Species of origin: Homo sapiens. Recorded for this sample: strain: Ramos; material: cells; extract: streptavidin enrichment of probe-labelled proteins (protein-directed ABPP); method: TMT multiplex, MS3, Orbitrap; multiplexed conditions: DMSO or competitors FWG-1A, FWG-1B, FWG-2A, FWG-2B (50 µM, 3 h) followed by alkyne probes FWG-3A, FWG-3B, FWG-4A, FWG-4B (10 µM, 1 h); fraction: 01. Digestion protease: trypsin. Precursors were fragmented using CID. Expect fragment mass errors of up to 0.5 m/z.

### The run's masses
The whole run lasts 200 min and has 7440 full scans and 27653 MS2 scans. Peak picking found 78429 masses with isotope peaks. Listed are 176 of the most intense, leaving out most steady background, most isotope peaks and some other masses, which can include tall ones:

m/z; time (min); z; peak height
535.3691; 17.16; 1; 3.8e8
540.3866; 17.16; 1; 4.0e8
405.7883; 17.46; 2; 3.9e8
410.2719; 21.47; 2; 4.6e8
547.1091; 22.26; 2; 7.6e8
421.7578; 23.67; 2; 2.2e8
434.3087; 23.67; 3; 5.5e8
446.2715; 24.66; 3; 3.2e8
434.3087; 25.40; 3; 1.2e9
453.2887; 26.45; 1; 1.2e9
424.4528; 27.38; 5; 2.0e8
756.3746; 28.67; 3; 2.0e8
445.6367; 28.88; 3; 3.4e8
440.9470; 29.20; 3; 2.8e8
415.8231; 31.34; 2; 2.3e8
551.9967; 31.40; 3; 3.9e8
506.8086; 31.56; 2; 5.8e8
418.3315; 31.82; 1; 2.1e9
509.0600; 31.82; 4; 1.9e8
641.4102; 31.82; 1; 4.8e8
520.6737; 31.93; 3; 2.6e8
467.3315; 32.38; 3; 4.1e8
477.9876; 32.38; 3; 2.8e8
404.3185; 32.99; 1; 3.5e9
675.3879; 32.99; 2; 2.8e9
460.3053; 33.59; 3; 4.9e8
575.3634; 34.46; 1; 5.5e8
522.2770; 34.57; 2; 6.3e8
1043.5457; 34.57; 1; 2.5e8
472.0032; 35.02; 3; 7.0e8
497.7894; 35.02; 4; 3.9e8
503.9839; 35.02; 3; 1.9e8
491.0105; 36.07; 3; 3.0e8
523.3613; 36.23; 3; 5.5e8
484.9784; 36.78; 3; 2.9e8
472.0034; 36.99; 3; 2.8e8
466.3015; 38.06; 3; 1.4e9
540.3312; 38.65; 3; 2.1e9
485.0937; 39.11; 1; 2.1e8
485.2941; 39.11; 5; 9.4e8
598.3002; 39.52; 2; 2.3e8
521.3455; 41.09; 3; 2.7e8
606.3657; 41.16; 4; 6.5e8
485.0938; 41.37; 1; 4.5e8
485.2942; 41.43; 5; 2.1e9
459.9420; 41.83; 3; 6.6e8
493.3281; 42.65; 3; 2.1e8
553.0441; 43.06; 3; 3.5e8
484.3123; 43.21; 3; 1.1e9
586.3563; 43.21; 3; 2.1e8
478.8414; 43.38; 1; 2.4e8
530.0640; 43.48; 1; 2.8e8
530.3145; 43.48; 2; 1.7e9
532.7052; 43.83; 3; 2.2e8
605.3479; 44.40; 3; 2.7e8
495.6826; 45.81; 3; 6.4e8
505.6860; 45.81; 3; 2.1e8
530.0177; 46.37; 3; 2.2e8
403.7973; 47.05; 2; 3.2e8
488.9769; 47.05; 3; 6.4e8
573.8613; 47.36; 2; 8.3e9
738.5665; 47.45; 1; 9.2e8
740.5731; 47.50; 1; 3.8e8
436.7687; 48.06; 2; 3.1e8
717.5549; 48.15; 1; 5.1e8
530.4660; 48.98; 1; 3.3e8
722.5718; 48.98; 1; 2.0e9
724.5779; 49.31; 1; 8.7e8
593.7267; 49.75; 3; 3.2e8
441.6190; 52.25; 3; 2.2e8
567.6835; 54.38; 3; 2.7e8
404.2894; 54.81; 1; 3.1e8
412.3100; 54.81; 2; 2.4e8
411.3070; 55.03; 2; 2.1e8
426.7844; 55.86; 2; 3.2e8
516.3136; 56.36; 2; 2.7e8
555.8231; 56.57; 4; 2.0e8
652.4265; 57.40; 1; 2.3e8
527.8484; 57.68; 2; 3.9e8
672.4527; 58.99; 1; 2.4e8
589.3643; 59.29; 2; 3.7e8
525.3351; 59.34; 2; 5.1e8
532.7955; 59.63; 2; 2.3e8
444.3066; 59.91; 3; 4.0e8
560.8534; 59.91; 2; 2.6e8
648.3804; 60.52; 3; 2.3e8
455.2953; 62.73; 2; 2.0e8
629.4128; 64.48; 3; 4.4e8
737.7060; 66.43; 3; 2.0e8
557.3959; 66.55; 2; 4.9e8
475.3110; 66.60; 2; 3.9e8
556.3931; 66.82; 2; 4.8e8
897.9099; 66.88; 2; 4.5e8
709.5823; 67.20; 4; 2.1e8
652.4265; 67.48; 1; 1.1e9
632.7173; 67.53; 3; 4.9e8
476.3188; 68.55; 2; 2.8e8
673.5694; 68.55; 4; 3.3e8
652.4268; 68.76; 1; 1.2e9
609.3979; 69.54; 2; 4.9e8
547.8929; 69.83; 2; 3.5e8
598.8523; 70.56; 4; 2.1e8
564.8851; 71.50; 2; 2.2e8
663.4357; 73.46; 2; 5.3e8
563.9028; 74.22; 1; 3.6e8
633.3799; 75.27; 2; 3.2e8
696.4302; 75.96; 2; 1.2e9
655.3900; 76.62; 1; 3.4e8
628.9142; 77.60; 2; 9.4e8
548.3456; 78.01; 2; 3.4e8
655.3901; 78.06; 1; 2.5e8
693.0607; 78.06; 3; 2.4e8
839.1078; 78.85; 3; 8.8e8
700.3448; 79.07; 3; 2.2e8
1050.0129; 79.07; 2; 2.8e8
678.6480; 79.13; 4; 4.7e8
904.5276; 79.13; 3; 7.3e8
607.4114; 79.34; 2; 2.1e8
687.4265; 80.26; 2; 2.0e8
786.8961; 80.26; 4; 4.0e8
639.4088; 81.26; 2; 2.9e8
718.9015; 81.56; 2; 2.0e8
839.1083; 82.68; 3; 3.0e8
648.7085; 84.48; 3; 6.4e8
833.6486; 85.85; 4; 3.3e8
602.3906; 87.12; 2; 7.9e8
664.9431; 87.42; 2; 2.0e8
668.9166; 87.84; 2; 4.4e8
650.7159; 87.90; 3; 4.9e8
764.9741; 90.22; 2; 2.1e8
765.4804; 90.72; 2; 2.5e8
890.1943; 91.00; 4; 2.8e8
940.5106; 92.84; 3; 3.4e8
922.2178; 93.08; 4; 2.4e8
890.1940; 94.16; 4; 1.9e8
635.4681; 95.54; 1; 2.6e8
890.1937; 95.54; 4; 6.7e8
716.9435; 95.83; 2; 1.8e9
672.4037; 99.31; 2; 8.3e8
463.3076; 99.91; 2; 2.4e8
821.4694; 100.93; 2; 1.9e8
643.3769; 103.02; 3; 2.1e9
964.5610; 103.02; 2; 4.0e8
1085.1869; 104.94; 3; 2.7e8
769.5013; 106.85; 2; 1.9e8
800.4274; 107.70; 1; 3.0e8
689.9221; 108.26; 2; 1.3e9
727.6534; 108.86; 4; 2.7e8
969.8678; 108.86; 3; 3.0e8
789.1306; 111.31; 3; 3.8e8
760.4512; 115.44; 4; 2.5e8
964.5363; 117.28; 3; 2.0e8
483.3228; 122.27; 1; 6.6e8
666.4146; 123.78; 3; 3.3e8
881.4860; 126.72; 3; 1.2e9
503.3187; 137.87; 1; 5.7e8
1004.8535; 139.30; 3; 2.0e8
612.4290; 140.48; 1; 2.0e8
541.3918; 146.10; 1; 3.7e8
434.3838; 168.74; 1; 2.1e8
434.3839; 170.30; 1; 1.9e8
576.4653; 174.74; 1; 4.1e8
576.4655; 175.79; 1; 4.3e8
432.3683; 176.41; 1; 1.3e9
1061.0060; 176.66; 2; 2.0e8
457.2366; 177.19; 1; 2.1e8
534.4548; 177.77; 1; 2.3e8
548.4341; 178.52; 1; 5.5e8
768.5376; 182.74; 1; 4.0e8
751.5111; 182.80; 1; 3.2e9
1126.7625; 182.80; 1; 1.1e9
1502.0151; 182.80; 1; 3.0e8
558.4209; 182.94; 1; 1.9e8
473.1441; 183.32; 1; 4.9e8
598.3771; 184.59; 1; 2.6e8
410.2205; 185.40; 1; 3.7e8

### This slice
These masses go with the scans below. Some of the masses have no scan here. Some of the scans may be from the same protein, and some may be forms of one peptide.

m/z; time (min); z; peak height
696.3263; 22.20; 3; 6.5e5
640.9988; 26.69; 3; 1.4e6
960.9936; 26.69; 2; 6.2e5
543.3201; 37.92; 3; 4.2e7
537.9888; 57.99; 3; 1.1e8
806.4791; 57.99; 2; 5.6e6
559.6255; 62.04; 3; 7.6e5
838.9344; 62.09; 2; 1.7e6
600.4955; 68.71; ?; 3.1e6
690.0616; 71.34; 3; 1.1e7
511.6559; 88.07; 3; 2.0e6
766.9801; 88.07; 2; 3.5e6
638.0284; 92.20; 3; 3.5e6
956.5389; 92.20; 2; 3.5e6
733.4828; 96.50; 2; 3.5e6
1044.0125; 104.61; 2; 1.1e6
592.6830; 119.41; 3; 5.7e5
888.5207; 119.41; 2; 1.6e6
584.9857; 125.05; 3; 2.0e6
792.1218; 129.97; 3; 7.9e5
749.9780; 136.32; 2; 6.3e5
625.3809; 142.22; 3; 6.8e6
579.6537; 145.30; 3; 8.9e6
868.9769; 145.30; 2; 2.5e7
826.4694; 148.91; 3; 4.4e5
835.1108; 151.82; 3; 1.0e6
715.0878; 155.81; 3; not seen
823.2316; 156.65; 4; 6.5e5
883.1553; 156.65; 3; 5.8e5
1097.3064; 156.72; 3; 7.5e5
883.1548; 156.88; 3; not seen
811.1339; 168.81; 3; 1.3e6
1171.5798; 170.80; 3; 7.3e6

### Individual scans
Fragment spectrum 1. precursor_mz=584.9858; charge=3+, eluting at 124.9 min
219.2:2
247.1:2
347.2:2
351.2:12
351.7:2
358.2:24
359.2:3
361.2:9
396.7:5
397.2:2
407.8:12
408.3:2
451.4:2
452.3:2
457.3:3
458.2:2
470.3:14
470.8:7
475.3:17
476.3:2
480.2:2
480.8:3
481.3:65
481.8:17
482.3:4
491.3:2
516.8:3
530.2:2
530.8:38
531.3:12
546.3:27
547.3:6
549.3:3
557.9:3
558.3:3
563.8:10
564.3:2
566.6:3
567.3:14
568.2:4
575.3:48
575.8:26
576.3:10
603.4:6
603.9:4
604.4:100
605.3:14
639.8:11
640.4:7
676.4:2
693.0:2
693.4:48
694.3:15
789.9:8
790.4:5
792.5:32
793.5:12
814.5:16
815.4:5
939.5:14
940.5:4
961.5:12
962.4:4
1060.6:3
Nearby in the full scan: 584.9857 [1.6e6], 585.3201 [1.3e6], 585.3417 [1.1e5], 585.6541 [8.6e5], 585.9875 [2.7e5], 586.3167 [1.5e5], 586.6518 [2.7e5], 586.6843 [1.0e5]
Candidate: [TMTpro]-EGLPLM[Oxidation]VFANWR
Est. probability: 99%
Not ruled out: none
Source protein: Acetyl-CoA carboxylase 1 (ACACA, Q13085)
Fragment ions:
y2: 361.2
y3: 475.3
y4: 546.3
y5: 693.4
y5++: 347.2
y6: 792.5
y6++: 396.7
y7: 939.5
y7++: 470.3
y9++: 575.3
b2: 491.3
b5: 814.5
b5++: 407.8
b6: 961.5
b6++: 481.3
b7: 1060.6
b7++: 530.8
b9++: 639.8
b11++: 789.9
y3-H2O: 457.3
y5-NH3: 676.4
b3 or b8++: 604.4
y3 M+1: 476.3
y4 M+1: 547.3
y5 M+1: 694.3
y6 M+1: 793.5
b5 M+1: 815.4
y7 M+1: 940.5
b6 M+1: 962.4

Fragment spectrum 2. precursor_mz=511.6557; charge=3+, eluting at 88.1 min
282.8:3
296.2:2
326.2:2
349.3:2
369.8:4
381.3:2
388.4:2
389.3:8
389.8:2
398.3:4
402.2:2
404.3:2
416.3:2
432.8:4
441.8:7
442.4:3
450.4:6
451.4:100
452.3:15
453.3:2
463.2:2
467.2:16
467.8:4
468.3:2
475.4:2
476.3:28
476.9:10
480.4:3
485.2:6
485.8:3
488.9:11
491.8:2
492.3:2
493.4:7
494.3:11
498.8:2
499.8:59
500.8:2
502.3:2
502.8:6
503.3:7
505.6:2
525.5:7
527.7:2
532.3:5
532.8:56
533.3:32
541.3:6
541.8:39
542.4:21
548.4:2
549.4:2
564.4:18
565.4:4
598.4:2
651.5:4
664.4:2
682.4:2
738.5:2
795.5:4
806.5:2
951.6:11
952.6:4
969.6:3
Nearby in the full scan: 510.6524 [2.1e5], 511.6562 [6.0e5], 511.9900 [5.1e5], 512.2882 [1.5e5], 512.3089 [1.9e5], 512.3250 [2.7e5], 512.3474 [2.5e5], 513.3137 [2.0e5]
Candidate: [TMTpro]-YLTLSSIK[TMTpro]
Est. probability: 99%
Not ruled out: none
Source protein: ADP-ribosylation factor-like protein 5B (ARL5B, Q96KC2)
Fragment ions:
y1: 451.4
y2: 564.4
y3: 651.5
y4++: 369.8
y6++: 476.9
y7++: 533.3
b3: 682.4
b4: 795.5
b4++: 398.3
b5++: 441.8
b6: 969.6
b7++: 541.8
b6-H2O: 951.6
b6-H2O++: 476.3
y1 M+1: 452.3
y2 M+1: 565.4

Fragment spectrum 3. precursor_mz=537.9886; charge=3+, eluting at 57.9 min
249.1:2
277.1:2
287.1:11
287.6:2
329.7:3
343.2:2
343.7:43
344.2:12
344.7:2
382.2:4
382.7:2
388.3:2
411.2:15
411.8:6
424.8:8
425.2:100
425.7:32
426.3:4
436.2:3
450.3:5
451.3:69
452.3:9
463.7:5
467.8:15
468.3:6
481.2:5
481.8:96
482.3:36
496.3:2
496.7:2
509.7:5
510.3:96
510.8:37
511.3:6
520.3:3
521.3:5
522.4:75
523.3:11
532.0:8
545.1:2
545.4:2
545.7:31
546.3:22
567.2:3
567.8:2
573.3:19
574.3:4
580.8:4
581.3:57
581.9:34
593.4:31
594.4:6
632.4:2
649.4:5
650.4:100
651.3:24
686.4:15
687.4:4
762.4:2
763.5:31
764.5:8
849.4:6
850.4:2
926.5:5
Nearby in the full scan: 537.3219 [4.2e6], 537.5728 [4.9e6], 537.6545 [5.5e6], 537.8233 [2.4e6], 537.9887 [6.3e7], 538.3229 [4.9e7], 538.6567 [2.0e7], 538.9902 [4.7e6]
Candidate: [TMTpro]-MHLYLGAAK[TMTpro]
Est. probability: 99%
Not ruled out: none
Source protein: Acetyl-CoA carboxylase 1 (ACACA, Q13085) (or a close relative)
Fragment ions:
y1: 451.3
y2: 522.4
y3: 593.4
y4: 650.4
y5: 763.5
y5++: 382.2
y6: 926.5
y6++: 463.7
y7++: 520.3
b1: 436.2
b2: 573.3
b2++: 287.1
b3: 686.4
b3++: 343.7
b4: 849.4
b4++: 425.2
b5++: 481.8
b6++: 510.3
b7++: 545.7
b8++: 581.3
precursor-H2O+++: 532.0
y1 M+1: 452.3
y2 M+1: 523.3
b2 M+1: 574.3
y3 M+1: 594.4
y4 M+1: 651.3
b3 M+1: 687.4
y5 M+1: 764.5
b4 M+1: 850.4

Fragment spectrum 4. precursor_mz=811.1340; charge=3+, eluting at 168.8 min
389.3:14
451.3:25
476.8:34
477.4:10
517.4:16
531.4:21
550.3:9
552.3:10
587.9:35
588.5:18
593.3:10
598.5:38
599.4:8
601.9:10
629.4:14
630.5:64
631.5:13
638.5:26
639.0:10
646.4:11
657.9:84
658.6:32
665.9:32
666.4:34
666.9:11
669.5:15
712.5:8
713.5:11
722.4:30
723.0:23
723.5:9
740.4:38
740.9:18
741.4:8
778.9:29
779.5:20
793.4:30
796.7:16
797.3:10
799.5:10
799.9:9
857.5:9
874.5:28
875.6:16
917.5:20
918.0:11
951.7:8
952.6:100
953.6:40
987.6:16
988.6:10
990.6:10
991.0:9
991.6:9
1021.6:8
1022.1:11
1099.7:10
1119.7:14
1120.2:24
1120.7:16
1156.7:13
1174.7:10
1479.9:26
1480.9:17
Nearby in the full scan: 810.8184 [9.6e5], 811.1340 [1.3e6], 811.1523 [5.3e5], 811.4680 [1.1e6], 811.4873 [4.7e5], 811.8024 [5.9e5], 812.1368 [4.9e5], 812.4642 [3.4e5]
Candidate: [TMTpro]-GIISGSELITGFPWAFK[TMTpro]
Est. probability: 99%
Not ruled out: none
Source protein: tRNA (32-2'-O)-methyltransferase regulator THADA (THADA, Q6YHU6)
Fragment ions:
y1: 451.3
y2: 598.5
y3: 669.5
y5: 952.6
y5++: 476.8
y6: 1099.7
y6++: 550.3
y7: 1156.7
b3: 588.5
b8++: 531.4
b9: 1174.7
b9++: 587.9
b10++: 638.5
b12: 1479.9
b12++: 740.4
b15++: 917.5
b16++: 991.0
b11-H2O++: 657.9
y8++ or b10-H2O++: 629.4
y2 M+1: 599.4
y5 M+1: 953.6
b12 M+1: 1480.9

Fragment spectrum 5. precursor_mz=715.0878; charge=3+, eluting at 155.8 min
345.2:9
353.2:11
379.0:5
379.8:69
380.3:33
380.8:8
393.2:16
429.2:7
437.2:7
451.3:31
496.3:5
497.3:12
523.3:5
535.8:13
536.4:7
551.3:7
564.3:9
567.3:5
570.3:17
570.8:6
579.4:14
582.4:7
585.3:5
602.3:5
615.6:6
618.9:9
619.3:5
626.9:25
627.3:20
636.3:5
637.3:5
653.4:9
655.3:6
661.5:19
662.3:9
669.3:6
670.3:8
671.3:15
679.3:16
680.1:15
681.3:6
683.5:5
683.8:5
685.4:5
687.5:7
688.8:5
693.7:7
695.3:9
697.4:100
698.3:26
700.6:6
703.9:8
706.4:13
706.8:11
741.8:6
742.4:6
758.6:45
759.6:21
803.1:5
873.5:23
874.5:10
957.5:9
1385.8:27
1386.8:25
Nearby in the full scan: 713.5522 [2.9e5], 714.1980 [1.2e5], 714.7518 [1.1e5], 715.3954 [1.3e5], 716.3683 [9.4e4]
Candidate: [TMTpro]-QMFFVISLDPPIK[TMTpro]
Est. probability: 99%
Not ruled out: none
Source protein: FACT complex subunit SSRP1 (SSRP1, Q08945)
Fragment ions:
y1: 451.3
y3: 661.5
y4: 758.6
y4++: 379.8
y5: 873.5
y5++: 437.2
b5: 957.5
b6++: 535.8
b7++: 579.4
b9: 1385.8
b7-H2O++: 570.3
b8-H2O++: 626.9
a2: 536.4
a3: 683.5
b2 or y2: 564.3
y3 M+1: 662.3
y4 M+1: 759.6
y5 M+1: 874.5
b9 M+1: 1386.8

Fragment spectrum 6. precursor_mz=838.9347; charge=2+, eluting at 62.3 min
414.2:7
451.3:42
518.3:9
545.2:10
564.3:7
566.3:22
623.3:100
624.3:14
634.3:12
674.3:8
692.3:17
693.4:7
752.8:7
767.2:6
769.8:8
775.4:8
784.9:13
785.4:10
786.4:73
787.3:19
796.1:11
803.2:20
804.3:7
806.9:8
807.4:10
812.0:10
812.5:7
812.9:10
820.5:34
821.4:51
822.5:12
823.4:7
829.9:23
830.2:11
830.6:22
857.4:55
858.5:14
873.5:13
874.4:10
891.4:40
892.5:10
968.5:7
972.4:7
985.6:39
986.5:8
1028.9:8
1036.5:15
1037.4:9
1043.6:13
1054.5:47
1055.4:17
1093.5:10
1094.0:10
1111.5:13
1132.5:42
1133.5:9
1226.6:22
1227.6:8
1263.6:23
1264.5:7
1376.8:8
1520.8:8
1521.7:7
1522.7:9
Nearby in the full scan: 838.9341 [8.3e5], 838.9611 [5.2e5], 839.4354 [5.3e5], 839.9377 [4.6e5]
Candidate: TAQIMFQAYGDK[TMTpro]
Est. probability: 99%
Not ruled out: none
Source protein: Acetyl-CoA carboxylase 1 (ACACA, Q13085)
Fragment ions:
y1: 451.3
y2: 566.3
y3: 623.3
y4: 786.4
y5: 857.4
y6: 985.6
y7: 1132.5
y8: 1263.6
y9: 1376.8
y10++: 752.8
b4: 414.2
b5: 545.2
b6: 692.3
b7: 820.5
b8: 891.4
b9: 1054.5
b10: 1111.5
b11: 1226.6
y6-NH3: 968.5
b6-H2O: 674.3
b7-NH3: 803.2
b9-H2O: 1036.5
b10-H2O: 1093.5
precursor-H2O++: 829.9
y3 M+1: 624.3
b6 M+1: 693.4
y4 M+1: 787.3
b7-NH3 M+1: 804.3
y5 M+1: 858.5
b8 M+1: 892.5
y6 M+1: 986.5
b9 M+1: 1055.4
y7 M+1: 1133.5
b11 M+1: 1227.6
y8 M+1: 1264.5

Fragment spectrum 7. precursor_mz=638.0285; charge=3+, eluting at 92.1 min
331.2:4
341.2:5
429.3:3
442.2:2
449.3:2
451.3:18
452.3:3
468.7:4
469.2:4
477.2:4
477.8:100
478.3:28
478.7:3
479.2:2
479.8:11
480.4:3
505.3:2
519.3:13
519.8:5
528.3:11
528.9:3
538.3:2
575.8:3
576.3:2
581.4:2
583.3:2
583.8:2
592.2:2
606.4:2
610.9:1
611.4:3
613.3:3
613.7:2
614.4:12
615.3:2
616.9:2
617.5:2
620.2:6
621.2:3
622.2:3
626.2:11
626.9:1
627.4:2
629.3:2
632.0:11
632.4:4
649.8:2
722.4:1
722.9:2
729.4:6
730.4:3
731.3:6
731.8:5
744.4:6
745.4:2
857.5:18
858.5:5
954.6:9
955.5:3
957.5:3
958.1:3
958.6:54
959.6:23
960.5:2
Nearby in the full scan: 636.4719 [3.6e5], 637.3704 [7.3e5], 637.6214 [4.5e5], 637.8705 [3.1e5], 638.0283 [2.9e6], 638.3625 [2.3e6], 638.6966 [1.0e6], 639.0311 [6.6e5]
Candidate: [TMTpro]-YLYLTPQDYK[TMTpro]
Est. probability: 99%
Not ruled out: none
Source protein: Acetyl-CoA carboxylase 1 (ACACA, Q13085)
Fragment ions:
y1: 451.3
y2: 614.4
y3: 729.4
y5: 954.6
y5++: 477.8
b2: 581.4
b3: 744.4
b5: 958.6
b5++: 479.8
b6-H2O++ or y6-H2O++: 519.3
y6++ or b6++: 528.3
y4 or b4: 857.5
precursor-H2O+++: 632.0
y1 M+1: 452.3
y2 M+1: 615.3
y3 M+1: 730.4
b3 M+1: 745.4
y5 M+1: 955.5
b5 M+1: 959.6

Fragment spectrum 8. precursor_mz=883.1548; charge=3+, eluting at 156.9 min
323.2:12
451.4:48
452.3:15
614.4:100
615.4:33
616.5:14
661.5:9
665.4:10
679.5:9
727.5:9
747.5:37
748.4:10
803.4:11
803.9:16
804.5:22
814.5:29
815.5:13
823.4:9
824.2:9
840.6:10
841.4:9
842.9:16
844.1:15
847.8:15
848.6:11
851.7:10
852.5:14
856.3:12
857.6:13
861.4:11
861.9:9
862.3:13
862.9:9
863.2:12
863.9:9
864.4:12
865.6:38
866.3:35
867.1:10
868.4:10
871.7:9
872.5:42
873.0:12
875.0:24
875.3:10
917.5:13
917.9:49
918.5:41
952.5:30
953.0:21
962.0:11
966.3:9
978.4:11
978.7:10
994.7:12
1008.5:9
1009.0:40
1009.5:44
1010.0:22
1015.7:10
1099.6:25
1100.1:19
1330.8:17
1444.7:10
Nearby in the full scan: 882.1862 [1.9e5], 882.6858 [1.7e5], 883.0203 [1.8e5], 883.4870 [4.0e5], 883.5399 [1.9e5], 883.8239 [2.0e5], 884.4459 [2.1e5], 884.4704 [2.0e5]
Candidate: [TMTpro]-LFLTNESGYYLDISLYK[TMTpro]
Est. probability: 45%
Not ruled out: [TMTpro]-LFITNESGYYLDISLYK[TMTpro] (prob. 45%)
Mass alone cannot separate the I and L versions.
Source protein: Acetyl-CoA carboxylase 1 (ACACA, Q13085) (or a close relative)
Fragment ions (top candidate):
y1: 451.4
y2: 614.4
y3: 727.5
y4: 814.5
b9++: 665.4
b11++: 803.9
b12++: 861.4
b13++: 917.9
b15-H2O++: 1008.5
y1 M+1: 452.3
y2 M+1: 615.4
y4 M+1: 815.5

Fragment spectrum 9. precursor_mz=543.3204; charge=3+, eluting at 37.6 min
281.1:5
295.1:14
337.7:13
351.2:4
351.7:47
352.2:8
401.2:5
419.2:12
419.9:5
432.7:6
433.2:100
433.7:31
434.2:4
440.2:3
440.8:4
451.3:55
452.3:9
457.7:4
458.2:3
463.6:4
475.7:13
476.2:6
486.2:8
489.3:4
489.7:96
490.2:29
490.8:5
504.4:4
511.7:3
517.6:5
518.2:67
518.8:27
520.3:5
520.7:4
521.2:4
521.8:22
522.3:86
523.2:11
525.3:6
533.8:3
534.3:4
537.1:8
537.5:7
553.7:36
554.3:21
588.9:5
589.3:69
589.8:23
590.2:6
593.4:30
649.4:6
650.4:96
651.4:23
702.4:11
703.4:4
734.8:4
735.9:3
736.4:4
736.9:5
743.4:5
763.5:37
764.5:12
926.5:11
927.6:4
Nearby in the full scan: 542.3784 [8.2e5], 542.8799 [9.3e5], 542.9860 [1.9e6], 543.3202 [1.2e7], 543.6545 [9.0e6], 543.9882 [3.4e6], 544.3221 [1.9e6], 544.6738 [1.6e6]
Relative to scan 3, the neutral mass is about 16.00 Da heavier. The peaks in common include that scan's y1, y2, y3, y4, y5, y6 and y7++. Moved by the same mass, divided by the ion's charge: that scan's b2++ to 295.1, b3 to 702.4, b3++ to 351.7, b4++ to 433.2, b5++ to 489.7.
Candidate: [TMTpro]-M[Oxidation]HLYLGAAK[TMTpro]
Est. probability: 99%
Not ruled out: none
Source protein: Acetyl-CoA carboxylase 1 (ACACA, Q13085) (or a close relative)
Fragment ions:
y1: 451.3
y2: 522.3
y3: 593.4
y4: 650.4
y5: 763.5
y6: 926.5
y7++: 520.3
y8++: 588.9
b2++: 295.1
b3: 702.4
b3++: 351.7
b4++: 433.2
b5++: 489.7
b6++: 518.2
b7++: 553.7
b8++: 589.8
y2-H2O: 504.4
y2 M+1: 523.2
y4 M+1: 651.4
b3 M+1: 703.4
y5 M+1: 764.5
y6 M+1: 927.6

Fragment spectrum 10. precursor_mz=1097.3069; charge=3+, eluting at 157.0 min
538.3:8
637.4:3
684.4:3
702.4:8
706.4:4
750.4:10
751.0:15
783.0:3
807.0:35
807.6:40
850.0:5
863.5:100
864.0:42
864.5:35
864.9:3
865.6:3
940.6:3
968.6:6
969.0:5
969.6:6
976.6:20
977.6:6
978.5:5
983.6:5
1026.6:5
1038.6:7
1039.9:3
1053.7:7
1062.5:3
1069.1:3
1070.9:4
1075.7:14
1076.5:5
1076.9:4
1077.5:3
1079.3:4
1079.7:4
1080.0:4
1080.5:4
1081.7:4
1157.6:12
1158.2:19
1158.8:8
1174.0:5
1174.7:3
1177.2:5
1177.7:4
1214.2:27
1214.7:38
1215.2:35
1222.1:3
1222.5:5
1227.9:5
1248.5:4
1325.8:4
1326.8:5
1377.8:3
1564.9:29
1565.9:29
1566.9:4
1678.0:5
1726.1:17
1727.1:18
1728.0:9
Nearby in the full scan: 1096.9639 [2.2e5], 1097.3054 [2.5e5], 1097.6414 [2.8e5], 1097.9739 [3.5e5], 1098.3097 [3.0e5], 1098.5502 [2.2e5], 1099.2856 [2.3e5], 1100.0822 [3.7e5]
Candidate: [TMTpro]-SLVHAGVPASYLLIPAASYVLPEVSK[TMTpro]
Est. probability: 90%
Not ruled out: none
Source protein: Translation initiation factor eIF2B subunit delta (EIF2B4, Q9UI10)
Fragment ions:
y2: 538.3
y3: 637.4
y5: 863.5
y6: 976.6
y7: 1075.7
y9: 1325.8
y12: 1564.9
y12++: 783.0
y13: 1678.0
b7: 968.6
b12++: 750.4
b13++: 807.0
b14: 1726.1
b18++: 1026.6
b20++: 1157.6
b21++: 1214.7
a7: 940.6
y6 M+1: 977.6
y7 M+1: 1076.5
y12 M+1: 1565.9
b14 M+1: 1727.1

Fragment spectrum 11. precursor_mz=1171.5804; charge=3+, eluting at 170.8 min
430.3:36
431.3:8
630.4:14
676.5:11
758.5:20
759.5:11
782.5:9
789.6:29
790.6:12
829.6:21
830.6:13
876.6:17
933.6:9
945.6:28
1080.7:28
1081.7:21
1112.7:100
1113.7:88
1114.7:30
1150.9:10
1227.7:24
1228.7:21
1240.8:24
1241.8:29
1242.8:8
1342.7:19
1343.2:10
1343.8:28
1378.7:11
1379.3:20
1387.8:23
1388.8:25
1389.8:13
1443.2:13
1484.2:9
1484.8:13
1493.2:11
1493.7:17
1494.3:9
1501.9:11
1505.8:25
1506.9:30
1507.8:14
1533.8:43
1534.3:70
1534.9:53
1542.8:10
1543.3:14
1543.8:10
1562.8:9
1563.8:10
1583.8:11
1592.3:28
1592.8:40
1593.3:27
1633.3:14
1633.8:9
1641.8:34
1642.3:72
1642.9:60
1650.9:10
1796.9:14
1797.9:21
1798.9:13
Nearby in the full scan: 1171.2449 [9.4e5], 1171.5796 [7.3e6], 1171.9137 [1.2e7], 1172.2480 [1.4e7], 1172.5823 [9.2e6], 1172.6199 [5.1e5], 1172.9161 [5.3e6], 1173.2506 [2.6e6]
Candidate: [TMTpro]-GQWLSGFFDYGSFSEIM[Oxidation]QPWAQTVVVGR
Est. probability: 99%
Not ruled out: none
Source protein: Acetyl-CoA carboxylase 1 (ACACA, Q13085)
Fragment ions:
y4: 430.3
y6: 630.4
y7: 758.5
y8: 829.6
y10: 1112.7
y11: 1240.8
y12: 1387.8
b3: 676.5
b4: 789.6
b5: 876.6
b6: 933.6
b7: 1080.7
b8: 1227.7
b10: 1505.8
b11: 1562.8
b13: 1796.9
b9 or b20++: 1342.7
y4 M+1: 431.3
y7 M+1: 759.5
b4 M+1: 790.6
y8 M+1: 830.6
b7 M+1: 1081.7
y10 M+1: 1113.7
b8 M+1: 1228.7
b11 M+1: 1563.8

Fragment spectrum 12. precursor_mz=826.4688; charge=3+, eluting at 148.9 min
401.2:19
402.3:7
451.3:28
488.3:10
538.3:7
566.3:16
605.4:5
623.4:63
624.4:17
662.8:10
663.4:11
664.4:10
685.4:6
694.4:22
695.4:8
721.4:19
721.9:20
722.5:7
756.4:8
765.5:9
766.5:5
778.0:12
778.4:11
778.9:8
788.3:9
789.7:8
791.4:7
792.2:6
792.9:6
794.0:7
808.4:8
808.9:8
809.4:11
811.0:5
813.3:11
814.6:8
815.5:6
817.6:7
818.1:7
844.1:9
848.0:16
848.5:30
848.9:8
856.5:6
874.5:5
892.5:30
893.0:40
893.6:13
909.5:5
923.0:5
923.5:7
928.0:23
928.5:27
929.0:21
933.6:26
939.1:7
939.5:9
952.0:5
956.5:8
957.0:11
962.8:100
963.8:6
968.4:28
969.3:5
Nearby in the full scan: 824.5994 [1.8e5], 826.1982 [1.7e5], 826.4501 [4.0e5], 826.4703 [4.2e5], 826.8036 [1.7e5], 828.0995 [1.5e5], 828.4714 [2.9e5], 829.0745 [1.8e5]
Candidate: [TMTpro]-YPVPVFSTFVLTGAAGDK[TMTpro]
Est. probability: 99%
Not ruled out: none
Source protein: DENN domain-containing protein 4B (DENND4B, O75064)
Fragment ions:
y1: 451.3
y2: 566.3
y3: 623.4
y4: 694.4
y5: 765.5
y7: 923.5
y13++: 809.4
b10++: 721.4
b11++: 778.0
b14++: 892.5
b15++: 928.0
y3-H2O: 605.4
y16++ or b16++: 957.0
y3 M+1: 624.4
y4 M+1: 695.4
y5 M+1: 766.5

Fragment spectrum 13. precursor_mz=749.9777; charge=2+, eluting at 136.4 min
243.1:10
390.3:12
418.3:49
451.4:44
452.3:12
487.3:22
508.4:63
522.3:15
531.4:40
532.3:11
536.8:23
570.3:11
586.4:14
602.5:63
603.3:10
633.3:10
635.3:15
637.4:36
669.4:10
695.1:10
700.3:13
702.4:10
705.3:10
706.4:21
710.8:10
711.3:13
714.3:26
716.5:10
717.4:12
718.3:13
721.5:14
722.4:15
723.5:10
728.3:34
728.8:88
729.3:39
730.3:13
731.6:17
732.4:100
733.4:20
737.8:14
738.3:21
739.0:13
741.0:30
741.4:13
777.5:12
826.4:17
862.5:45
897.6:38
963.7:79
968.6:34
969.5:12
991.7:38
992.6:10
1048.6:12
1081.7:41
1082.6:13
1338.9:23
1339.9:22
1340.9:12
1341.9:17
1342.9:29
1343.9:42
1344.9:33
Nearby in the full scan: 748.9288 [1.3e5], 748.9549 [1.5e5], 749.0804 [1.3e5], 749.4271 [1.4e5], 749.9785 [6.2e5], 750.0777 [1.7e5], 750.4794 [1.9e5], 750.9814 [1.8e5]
Candidate: [TMTpro]-LLAFLEGK[TMTpro]
Est. probability: 99%
Not ruled out: none
Source protein: tRNA (32-2'-O)-methyltransferase regulator THADA (THADA, Q6YHU6)
Fragment ions:
y1: 451.4
y2: 508.4
y3: 637.4
y5: 897.6
y6: 968.6
y7: 1081.7
b1: 418.3
b2: 531.4
b3: 602.5
b5: 862.5
b6: 991.7
b7: 1048.6
b4-H2O: 731.6
a1: 390.3
a4: 721.5
precursor-H2O++: 741.0
y1 M+1: 452.3
b2 M+1: 532.3
b3 M+1: 603.3
y6 M+1: 969.5
b6 M+1: 992.6
y7 M+1: 1082.6

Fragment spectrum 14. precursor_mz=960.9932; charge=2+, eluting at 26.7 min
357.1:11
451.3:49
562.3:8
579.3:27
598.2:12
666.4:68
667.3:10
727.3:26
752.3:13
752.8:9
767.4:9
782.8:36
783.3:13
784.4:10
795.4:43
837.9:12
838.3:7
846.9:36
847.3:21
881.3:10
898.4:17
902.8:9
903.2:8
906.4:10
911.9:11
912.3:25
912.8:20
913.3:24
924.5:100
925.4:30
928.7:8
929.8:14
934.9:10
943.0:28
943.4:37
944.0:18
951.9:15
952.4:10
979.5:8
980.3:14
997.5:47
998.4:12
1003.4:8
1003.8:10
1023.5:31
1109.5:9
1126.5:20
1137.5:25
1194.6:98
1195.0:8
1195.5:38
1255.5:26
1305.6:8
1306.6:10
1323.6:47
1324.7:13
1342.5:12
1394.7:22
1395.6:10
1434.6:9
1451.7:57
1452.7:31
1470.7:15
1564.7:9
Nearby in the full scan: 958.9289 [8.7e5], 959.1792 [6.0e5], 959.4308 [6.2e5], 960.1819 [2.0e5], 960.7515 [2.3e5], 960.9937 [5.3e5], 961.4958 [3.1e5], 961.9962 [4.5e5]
Candidate: VEQLGAEGNVEESQK[TMTpro]
Est. probability: 99%
Not ruled out: none
Source protein: Putative RNA-binding protein Luc7-like 2 (LUC7L2, Q9Y383)
Fragment ions:
y1: 451.3
y2: 579.3
y3: 666.4
y4: 795.4
y5: 924.5
y6: 1023.5
y7: 1137.5
y8: 1194.6
y9: 1323.6
y10: 1394.7
y11: 1451.7
y12: 1564.7
y12++: 782.8
y13++: 846.9
b3: 357.1
b6: 598.2
b7: 727.3
b8: 784.4
b9: 898.4
b10: 997.5
b11: 1126.5
b12: 1255.5
b13: 1342.5
b14: 1470.7
y2-NH3: 562.3
y5-H2O: 906.4
y9-H2O: 1305.6
y9-NH3: 1306.6
b8-NH3: 767.4
b9-NH3: 881.3
b10-H2O: 979.5
b10-NH3: 980.3
b11-NH3: 1109.5
precursor-H2O++: 951.9
y3 M+1: 667.3
y5 M+1: 925.4
b10 M+1: 998.4
y9 M+1: 1324.7
y10 M+1: 1395.6
y11 M+1: 1452.7

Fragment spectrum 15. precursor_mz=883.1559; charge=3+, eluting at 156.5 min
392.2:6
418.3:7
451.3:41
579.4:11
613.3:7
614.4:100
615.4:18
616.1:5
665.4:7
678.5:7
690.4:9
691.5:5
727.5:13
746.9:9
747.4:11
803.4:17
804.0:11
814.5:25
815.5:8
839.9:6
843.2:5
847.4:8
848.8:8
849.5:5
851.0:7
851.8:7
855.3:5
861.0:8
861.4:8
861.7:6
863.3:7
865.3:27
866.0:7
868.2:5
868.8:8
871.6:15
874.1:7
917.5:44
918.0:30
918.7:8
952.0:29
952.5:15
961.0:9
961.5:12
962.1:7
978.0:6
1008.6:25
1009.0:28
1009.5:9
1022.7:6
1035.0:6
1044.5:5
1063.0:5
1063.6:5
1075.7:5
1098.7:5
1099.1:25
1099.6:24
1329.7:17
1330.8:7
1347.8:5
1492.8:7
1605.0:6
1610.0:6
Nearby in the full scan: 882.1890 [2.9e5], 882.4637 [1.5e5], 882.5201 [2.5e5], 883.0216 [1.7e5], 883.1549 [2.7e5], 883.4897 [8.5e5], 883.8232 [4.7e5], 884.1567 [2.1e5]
Candidate: [TMTpro]-LFLTNESGYYLDISLYK[TMTpro]
Est. probability: 50%
Not ruled out: [TMTpro]-LFITNESGYYLDISLYK[TMTpro] (prob. 50%)
Mass alone cannot separate the I and L versions.
Source protein: Acetyl-CoA carboxylase 1 (ACACA, Q13085) (or a close relative)
Fragment ions (top candidate):
y1: 451.3
y2: 614.4
y3: 727.5
y4: 814.5
b1: 418.3
b3: 678.5
b6: 1022.7
b9: 1329.7
b9++: 665.4
b10: 1492.8
b10++: 746.9
b11++: 803.4
b12++: 861.4
b13++: 917.5
b14++: 961.0
b16++: 1099.1
b14-H2O++: 952.0
b15-H2O++: 1008.6
y2 M+1: 615.4
y4 M+1: 815.5
b9 M+1: 1330.8

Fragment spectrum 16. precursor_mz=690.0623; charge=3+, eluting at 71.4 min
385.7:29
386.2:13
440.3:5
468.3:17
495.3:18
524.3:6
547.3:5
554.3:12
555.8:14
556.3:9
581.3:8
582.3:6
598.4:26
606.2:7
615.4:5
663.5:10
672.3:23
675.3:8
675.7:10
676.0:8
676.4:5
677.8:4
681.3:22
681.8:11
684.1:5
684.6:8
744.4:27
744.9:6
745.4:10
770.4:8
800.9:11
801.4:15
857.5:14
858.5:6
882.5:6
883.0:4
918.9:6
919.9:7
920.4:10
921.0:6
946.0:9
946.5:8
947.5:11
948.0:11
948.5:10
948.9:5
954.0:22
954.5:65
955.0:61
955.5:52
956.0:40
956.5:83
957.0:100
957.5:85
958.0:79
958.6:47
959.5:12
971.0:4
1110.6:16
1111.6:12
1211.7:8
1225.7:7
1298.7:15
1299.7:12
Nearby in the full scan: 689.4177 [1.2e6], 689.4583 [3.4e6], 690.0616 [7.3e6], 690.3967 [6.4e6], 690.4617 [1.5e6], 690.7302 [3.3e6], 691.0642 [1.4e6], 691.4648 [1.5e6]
Against scan 7, the neutral mass is about 156.10 Da heavier. Recurring here: scan 7's b2. Shifted by that mass, divided by the ion's charge: scan 7's y2 to 770.4 (y3 here), y5 to 1110.6 (y6 here), y5++ to 555.8 (y6++ here).
Candidate: [TMTpro]-YLYLTPQDYK[TMTpro]R
Est. probability: 99%
Not ruled out: none
Source protein: Acetyl-CoA carboxylase 1 (ACACA, Q13085)
Fragment ions:
y3: 770.4
y3++: 385.7
y6: 1110.6
y6++: 555.8
y7: 1211.7
y9++: 744.9
y10++: 801.4
b1: 468.3
b2: 581.3
b4: 857.5
b8: 1298.7
b10++: 948.0
a1: 440.3
precursor-H2O+++: 684.1
b4 M+1: 858.5
y6 M+1: 1111.6
b8 M+1: 1299.7

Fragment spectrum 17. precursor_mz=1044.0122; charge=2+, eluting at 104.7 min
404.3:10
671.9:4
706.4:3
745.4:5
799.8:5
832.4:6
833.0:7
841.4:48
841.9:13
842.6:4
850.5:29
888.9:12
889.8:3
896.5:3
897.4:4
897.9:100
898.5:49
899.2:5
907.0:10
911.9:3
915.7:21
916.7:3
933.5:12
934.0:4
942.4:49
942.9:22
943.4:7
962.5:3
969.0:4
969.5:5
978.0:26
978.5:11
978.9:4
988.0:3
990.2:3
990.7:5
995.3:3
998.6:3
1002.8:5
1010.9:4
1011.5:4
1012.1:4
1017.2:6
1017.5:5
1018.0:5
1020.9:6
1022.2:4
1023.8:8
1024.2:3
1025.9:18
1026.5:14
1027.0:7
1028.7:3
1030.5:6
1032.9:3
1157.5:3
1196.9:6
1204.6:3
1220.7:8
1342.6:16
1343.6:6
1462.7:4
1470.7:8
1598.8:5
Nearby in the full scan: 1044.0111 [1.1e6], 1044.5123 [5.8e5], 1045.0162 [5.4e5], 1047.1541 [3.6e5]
Candidate: none found

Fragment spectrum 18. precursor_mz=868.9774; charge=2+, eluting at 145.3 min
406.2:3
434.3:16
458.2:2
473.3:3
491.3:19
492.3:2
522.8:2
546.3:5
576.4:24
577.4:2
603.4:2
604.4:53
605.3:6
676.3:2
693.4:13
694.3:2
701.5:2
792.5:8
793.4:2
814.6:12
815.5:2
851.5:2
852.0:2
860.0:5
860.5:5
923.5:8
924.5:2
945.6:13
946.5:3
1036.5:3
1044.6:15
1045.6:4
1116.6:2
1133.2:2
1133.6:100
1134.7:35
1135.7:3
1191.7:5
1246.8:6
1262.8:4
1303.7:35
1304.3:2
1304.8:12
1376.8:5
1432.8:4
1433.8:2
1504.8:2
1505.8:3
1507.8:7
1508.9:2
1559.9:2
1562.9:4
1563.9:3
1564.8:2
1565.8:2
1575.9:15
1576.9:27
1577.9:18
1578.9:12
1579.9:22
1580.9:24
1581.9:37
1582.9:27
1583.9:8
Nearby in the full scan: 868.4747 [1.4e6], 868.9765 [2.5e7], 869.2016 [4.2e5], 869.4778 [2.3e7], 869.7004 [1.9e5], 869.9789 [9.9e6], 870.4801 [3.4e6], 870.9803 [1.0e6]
Compared with scan 1, this peptide measures about 16.00 Da lighter. The peaks in common include scan 1's b2, b5, y4, y5 and y6. Moved by the same mass: scan 1's b6 to 945.6, b7 to 1044.6, y7 to 923.5.
Candidate: [TMTpro]-EGLPLMVFANWR
Est. probability: 99%
Not ruled out: none
Source protein: Acetyl-CoA carboxylase 1 (ACACA, Q13085)
Fragment ions:
y4: 546.3
y5: 693.4
y6: 792.5
y7: 923.5
y8: 1036.5
y9: 1133.6
y10: 1246.8
y11: 1303.7
b1: 434.3
b2: 491.3
b3: 604.4
b4: 701.5
b5: 814.6
b6: 945.6
b7: 1044.6
b8: 1191.7
b9: 1262.8
b10: 1376.8
b11: 1562.9
y5-NH3: 676.3
y9-NH3: 1116.6
b2-H2O: 473.3
a1: 406.2
a3: 576.4
precursor-H2O++: 860.0
b2 M+1: 492.3
b3 M+1: 605.3
y5 M+1: 694.3
y6 M+1: 793.4
b5 M+1: 815.5
y7 M+1: 924.5
b6 M+1: 946.5
b7 M+1: 1045.6
y9 M+1: 1134.7
b11 M+1: 1563.9

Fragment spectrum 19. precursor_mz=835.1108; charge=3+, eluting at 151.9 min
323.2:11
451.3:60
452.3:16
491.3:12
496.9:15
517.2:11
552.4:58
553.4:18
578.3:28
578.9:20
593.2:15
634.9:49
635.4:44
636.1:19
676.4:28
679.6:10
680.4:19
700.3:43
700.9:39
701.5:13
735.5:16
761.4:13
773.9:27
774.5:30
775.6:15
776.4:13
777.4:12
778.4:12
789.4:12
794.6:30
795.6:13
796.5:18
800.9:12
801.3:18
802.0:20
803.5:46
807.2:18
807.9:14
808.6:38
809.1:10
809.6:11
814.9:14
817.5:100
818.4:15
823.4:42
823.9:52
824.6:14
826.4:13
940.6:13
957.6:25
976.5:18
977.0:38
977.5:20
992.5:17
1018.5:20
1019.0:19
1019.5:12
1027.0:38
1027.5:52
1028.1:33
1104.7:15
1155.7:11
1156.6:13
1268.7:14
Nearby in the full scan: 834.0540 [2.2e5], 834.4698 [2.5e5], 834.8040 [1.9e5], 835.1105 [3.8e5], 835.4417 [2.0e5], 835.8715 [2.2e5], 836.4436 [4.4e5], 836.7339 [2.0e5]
Candidate: [TMTpro]-DAPFSGIYLMFYNQTK[TMTpro]
Est. probability: 99%
Not ruled out: none
Source protein: Mitochondrial glycine transporter (SLC25A38, Q96DW6)
Fragment ions:
y1: 451.3
y2: 552.4
y3: 680.4
y4: 794.6
y5: 957.6
y6: 1104.7
b2: 491.3
b4: 735.5
b7: 992.5
b8: 1155.7
b8++: 578.3
b9: 1268.7
b9++: 634.9
b10++: 700.3
b11++: 773.9
b14++: 976.5
b15++: 1027.0
y5-NH3: 940.6
y1 M+1: 452.3
y2 M+1: 553.4
y4 M+1: 795.6

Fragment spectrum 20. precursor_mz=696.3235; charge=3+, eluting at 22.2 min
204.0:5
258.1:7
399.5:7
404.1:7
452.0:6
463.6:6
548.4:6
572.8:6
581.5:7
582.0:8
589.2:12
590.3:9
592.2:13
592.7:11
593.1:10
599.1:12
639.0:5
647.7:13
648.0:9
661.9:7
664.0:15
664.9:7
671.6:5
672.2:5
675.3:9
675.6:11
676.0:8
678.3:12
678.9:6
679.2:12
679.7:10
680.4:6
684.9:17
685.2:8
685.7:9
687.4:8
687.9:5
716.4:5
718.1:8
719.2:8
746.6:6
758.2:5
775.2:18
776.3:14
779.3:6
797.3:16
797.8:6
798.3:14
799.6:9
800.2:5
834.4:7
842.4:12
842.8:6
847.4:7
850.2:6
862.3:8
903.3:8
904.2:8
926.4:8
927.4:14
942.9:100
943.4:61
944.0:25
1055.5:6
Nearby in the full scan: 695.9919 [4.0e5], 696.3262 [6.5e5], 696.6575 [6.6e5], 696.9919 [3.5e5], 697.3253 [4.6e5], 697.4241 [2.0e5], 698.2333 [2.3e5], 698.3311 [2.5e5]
Candidate: [TMTpro]-ETYVEQEQGENANDR at M+1
Est. probability: 50%
Not ruled out: [TMTpro]-ETYVEQ[Deamidated]EQGENANDR (prob. 20%); [TMTpro]-ETYVEQEQGEN[Deamidated]ANDR (prob. 15%); something else (prob. 15%)
Either deamidation, or the instrument picked a heavier isotope.
Source protein: Exosome complex exonuclease RRP44 (DIS3, Q9Y2L1)
Fragment ions (top candidate):
y3: 404.1
y5: 589.2
y7: 775.2
y8: 903.3
b4: 797.3
b5: 926.4
b7++: 592.2
b9++: 684.9
b12++: 842.4
b4-H2O: 779.3

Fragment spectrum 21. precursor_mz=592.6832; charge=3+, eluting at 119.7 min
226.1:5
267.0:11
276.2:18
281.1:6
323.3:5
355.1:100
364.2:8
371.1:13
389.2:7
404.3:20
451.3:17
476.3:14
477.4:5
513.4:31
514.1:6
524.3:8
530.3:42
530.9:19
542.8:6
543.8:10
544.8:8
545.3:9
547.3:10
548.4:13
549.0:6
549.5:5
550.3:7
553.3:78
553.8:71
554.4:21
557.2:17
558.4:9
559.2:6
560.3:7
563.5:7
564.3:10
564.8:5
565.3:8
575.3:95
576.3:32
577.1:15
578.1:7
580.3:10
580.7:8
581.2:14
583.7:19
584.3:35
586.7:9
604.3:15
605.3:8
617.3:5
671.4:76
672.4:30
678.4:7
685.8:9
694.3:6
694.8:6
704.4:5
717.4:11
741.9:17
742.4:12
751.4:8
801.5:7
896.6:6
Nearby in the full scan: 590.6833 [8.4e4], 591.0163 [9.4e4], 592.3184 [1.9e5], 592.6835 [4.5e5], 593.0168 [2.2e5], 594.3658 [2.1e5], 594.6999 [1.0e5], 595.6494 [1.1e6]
Candidate: [TMTpro]-VPGLPQYLQSLTR
Est. probability: 99%
Not ruled out: none
Source protein: tRNA (32-2'-O)-methyltransferase regulator THADA (THADA, Q6YHU6)
Fragment ions:
y2: 276.2
y3: 389.2
y4: 476.3
y5: 604.3
y6: 717.4
y9++: 553.3
b1: 404.3
b3: 558.4
b4: 671.4
b6: 896.6
b10++: 694.3
b12++: 801.5
a3 or b7++: 530.3
y4 M+1: 477.4
y5 M+1: 605.3
b4 M+1: 672.4

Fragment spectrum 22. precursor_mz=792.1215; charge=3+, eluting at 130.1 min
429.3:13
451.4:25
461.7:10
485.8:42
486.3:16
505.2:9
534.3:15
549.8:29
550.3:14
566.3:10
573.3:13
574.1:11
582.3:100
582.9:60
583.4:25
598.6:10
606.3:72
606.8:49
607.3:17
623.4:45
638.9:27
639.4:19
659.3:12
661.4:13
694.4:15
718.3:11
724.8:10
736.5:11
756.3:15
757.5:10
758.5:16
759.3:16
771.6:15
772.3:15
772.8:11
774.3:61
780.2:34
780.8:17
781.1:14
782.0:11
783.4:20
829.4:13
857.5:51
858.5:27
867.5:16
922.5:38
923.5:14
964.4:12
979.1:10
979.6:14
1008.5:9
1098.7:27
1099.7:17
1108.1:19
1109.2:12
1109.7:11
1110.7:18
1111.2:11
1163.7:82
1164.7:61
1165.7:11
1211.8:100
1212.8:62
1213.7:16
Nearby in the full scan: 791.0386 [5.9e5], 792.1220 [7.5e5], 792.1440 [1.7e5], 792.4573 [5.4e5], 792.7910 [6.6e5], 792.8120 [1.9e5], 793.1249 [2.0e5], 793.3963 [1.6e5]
Candidate: [TMTpro]-LYLYLQLPSGPTTGDK[TMTpro]
Est. probability: 99%
Not ruled out: none
Source protein: DNA-binding protein RFX5 (RFX5, P48382)
Fragment ions:
y1: 451.4
y2: 566.3
y3: 623.4
y6: 922.5
y6++: 461.7
y7: 979.6
y9: 1163.7
y9++: 582.3
y10++: 638.9
y15++: 979.1
b4: 857.5
b5++: 485.8
b6: 1098.7
b7: 1211.8
y3-NH3 or b7++: 606.3
b4 M+1: 858.5
y6 M+1: 923.5
b6 M+1: 1099.7
y9 M+1: 1164.7
b7 M+1: 1212.8

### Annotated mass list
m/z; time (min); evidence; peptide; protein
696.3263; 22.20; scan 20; [TMTpro]-ETYVEQEQGENANDR at M+1 (uncertain); DIS3
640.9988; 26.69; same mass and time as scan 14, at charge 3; VEQLGAEGNVEESQK[TMTpro]; LUC7L2
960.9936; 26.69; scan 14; VEQLGAEGNVEESQK[TMTpro]; LUC7L2
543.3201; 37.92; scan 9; [TMTpro]-M[Oxidation]HLYLGAAK[TMTpro]; ACACA (or a close relative)
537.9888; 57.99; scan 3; [TMTpro]-MHLYLGAAK[TMTpro]; ACACA (or a close relative)
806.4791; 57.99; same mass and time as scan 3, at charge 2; [TMTpro]-MHLYLGAAK[TMTpro]; ACACA (or a close relative)
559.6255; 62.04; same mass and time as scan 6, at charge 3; TAQIMFQAYGDK[TMTpro]; ACACA
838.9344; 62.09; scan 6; TAQIMFQAYGDK[TMTpro]; ACACA
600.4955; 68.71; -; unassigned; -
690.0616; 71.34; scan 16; [TMTpro]-YLYLTPQDYK[TMTpro]R; ACACA
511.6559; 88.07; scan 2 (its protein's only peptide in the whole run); [TMTpro]-YLTLSSIK[TMTpro]; ARL5B (rests on one peptide)
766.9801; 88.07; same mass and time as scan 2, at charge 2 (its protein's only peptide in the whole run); [TMTpro]-YLTLSSIK[TMTpro]; ARL5B (rests on one peptide)
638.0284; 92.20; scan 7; [TMTpro]-YLYLTPQDYK[TMTpro]; ACACA
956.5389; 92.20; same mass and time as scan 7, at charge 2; [TMTpro]-YLYLTPQDYK[TMTpro]; ACACA
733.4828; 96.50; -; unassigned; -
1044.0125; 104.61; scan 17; unassigned; -
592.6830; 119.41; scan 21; [TMTpro]-VPGLPQYLQSLTR; THADA
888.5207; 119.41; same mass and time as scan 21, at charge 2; [TMTpro]-VPGLPQYLQSLTR; THADA
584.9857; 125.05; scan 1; [TMTpro]-EGLPLM[Oxidation]VFANWR; ACACA
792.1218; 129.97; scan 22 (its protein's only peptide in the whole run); [TMTpro]-LYLYLQLPSGPTTGDK[TMTpro]; RFX5 (rests on one peptide)
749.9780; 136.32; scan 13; [TMTpro]-LLAFLEGK[TMTpro]; THADA
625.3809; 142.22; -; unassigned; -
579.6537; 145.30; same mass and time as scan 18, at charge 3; [TMTpro]-EGLPLMVFANWR; ACACA
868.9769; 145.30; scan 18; [TMTpro]-EGLPLMVFANWR; ACACA
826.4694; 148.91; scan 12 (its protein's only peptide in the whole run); [TMTpro]-YPVPVFSTFVLTGAAGDK[TMTpro]; DENND4B (rests on one peptide)
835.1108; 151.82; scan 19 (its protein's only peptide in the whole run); [TMTpro]-DAPFSGIYLMFYNQTK[TMTpro]; SLC25A38 (rests on one peptide)
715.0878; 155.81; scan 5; [TMTpro]-QMFFVISLDPPIK[TMTpro]; SSRP1
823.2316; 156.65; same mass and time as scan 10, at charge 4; [TMTpro]-SLVHAGVPASYLLIPAASYVLPEVSK[TMTpro]; EIF2B4
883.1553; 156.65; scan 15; [TMTpro]-LFLTNESGYYLDISLYK[TMTpro] (I or L uncertain); ACACA (or a close relative)
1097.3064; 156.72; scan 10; [TMTpro]-SLVHAGVPASYLLIPAASYVLPEVSK[TMTpro]; EIF2B4
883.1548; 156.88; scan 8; [TMTpro]-LFLTNESGYYLDISLYK[TMTpro] (I or L uncertain); ACACA (or a close relative)
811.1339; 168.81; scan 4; [TMTpro]-GIISGSELITGFPWAFK[TMTpro]; THADA
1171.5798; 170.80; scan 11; [TMTpro]-GQWLSGFFDYGSFSEIM[Oxidation]QPWAQTVVVGR; ACACA

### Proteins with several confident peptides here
- Scans 1, 3, 6, 7, 8, 9, 11, 15, 16 and 18: 7 peptides of Acetyl-CoA carboxylase 1 (ACACA, Q13085). These scans cover residues 1401-1409, 1530-1546, 1553-1564, 1750-1760, 1948-1975 and 2036-2047 of its 2346 residues. 2 of the peptides could also come from a close relative.
- Scans 4, 13 and 21: 3 peptides of tRNA (32-2'-O)-methyltransferase regulator THADA (THADA, Q6YHU6). These scans cover residues 1492-1521 and 1917-1924 of its 1953 residues.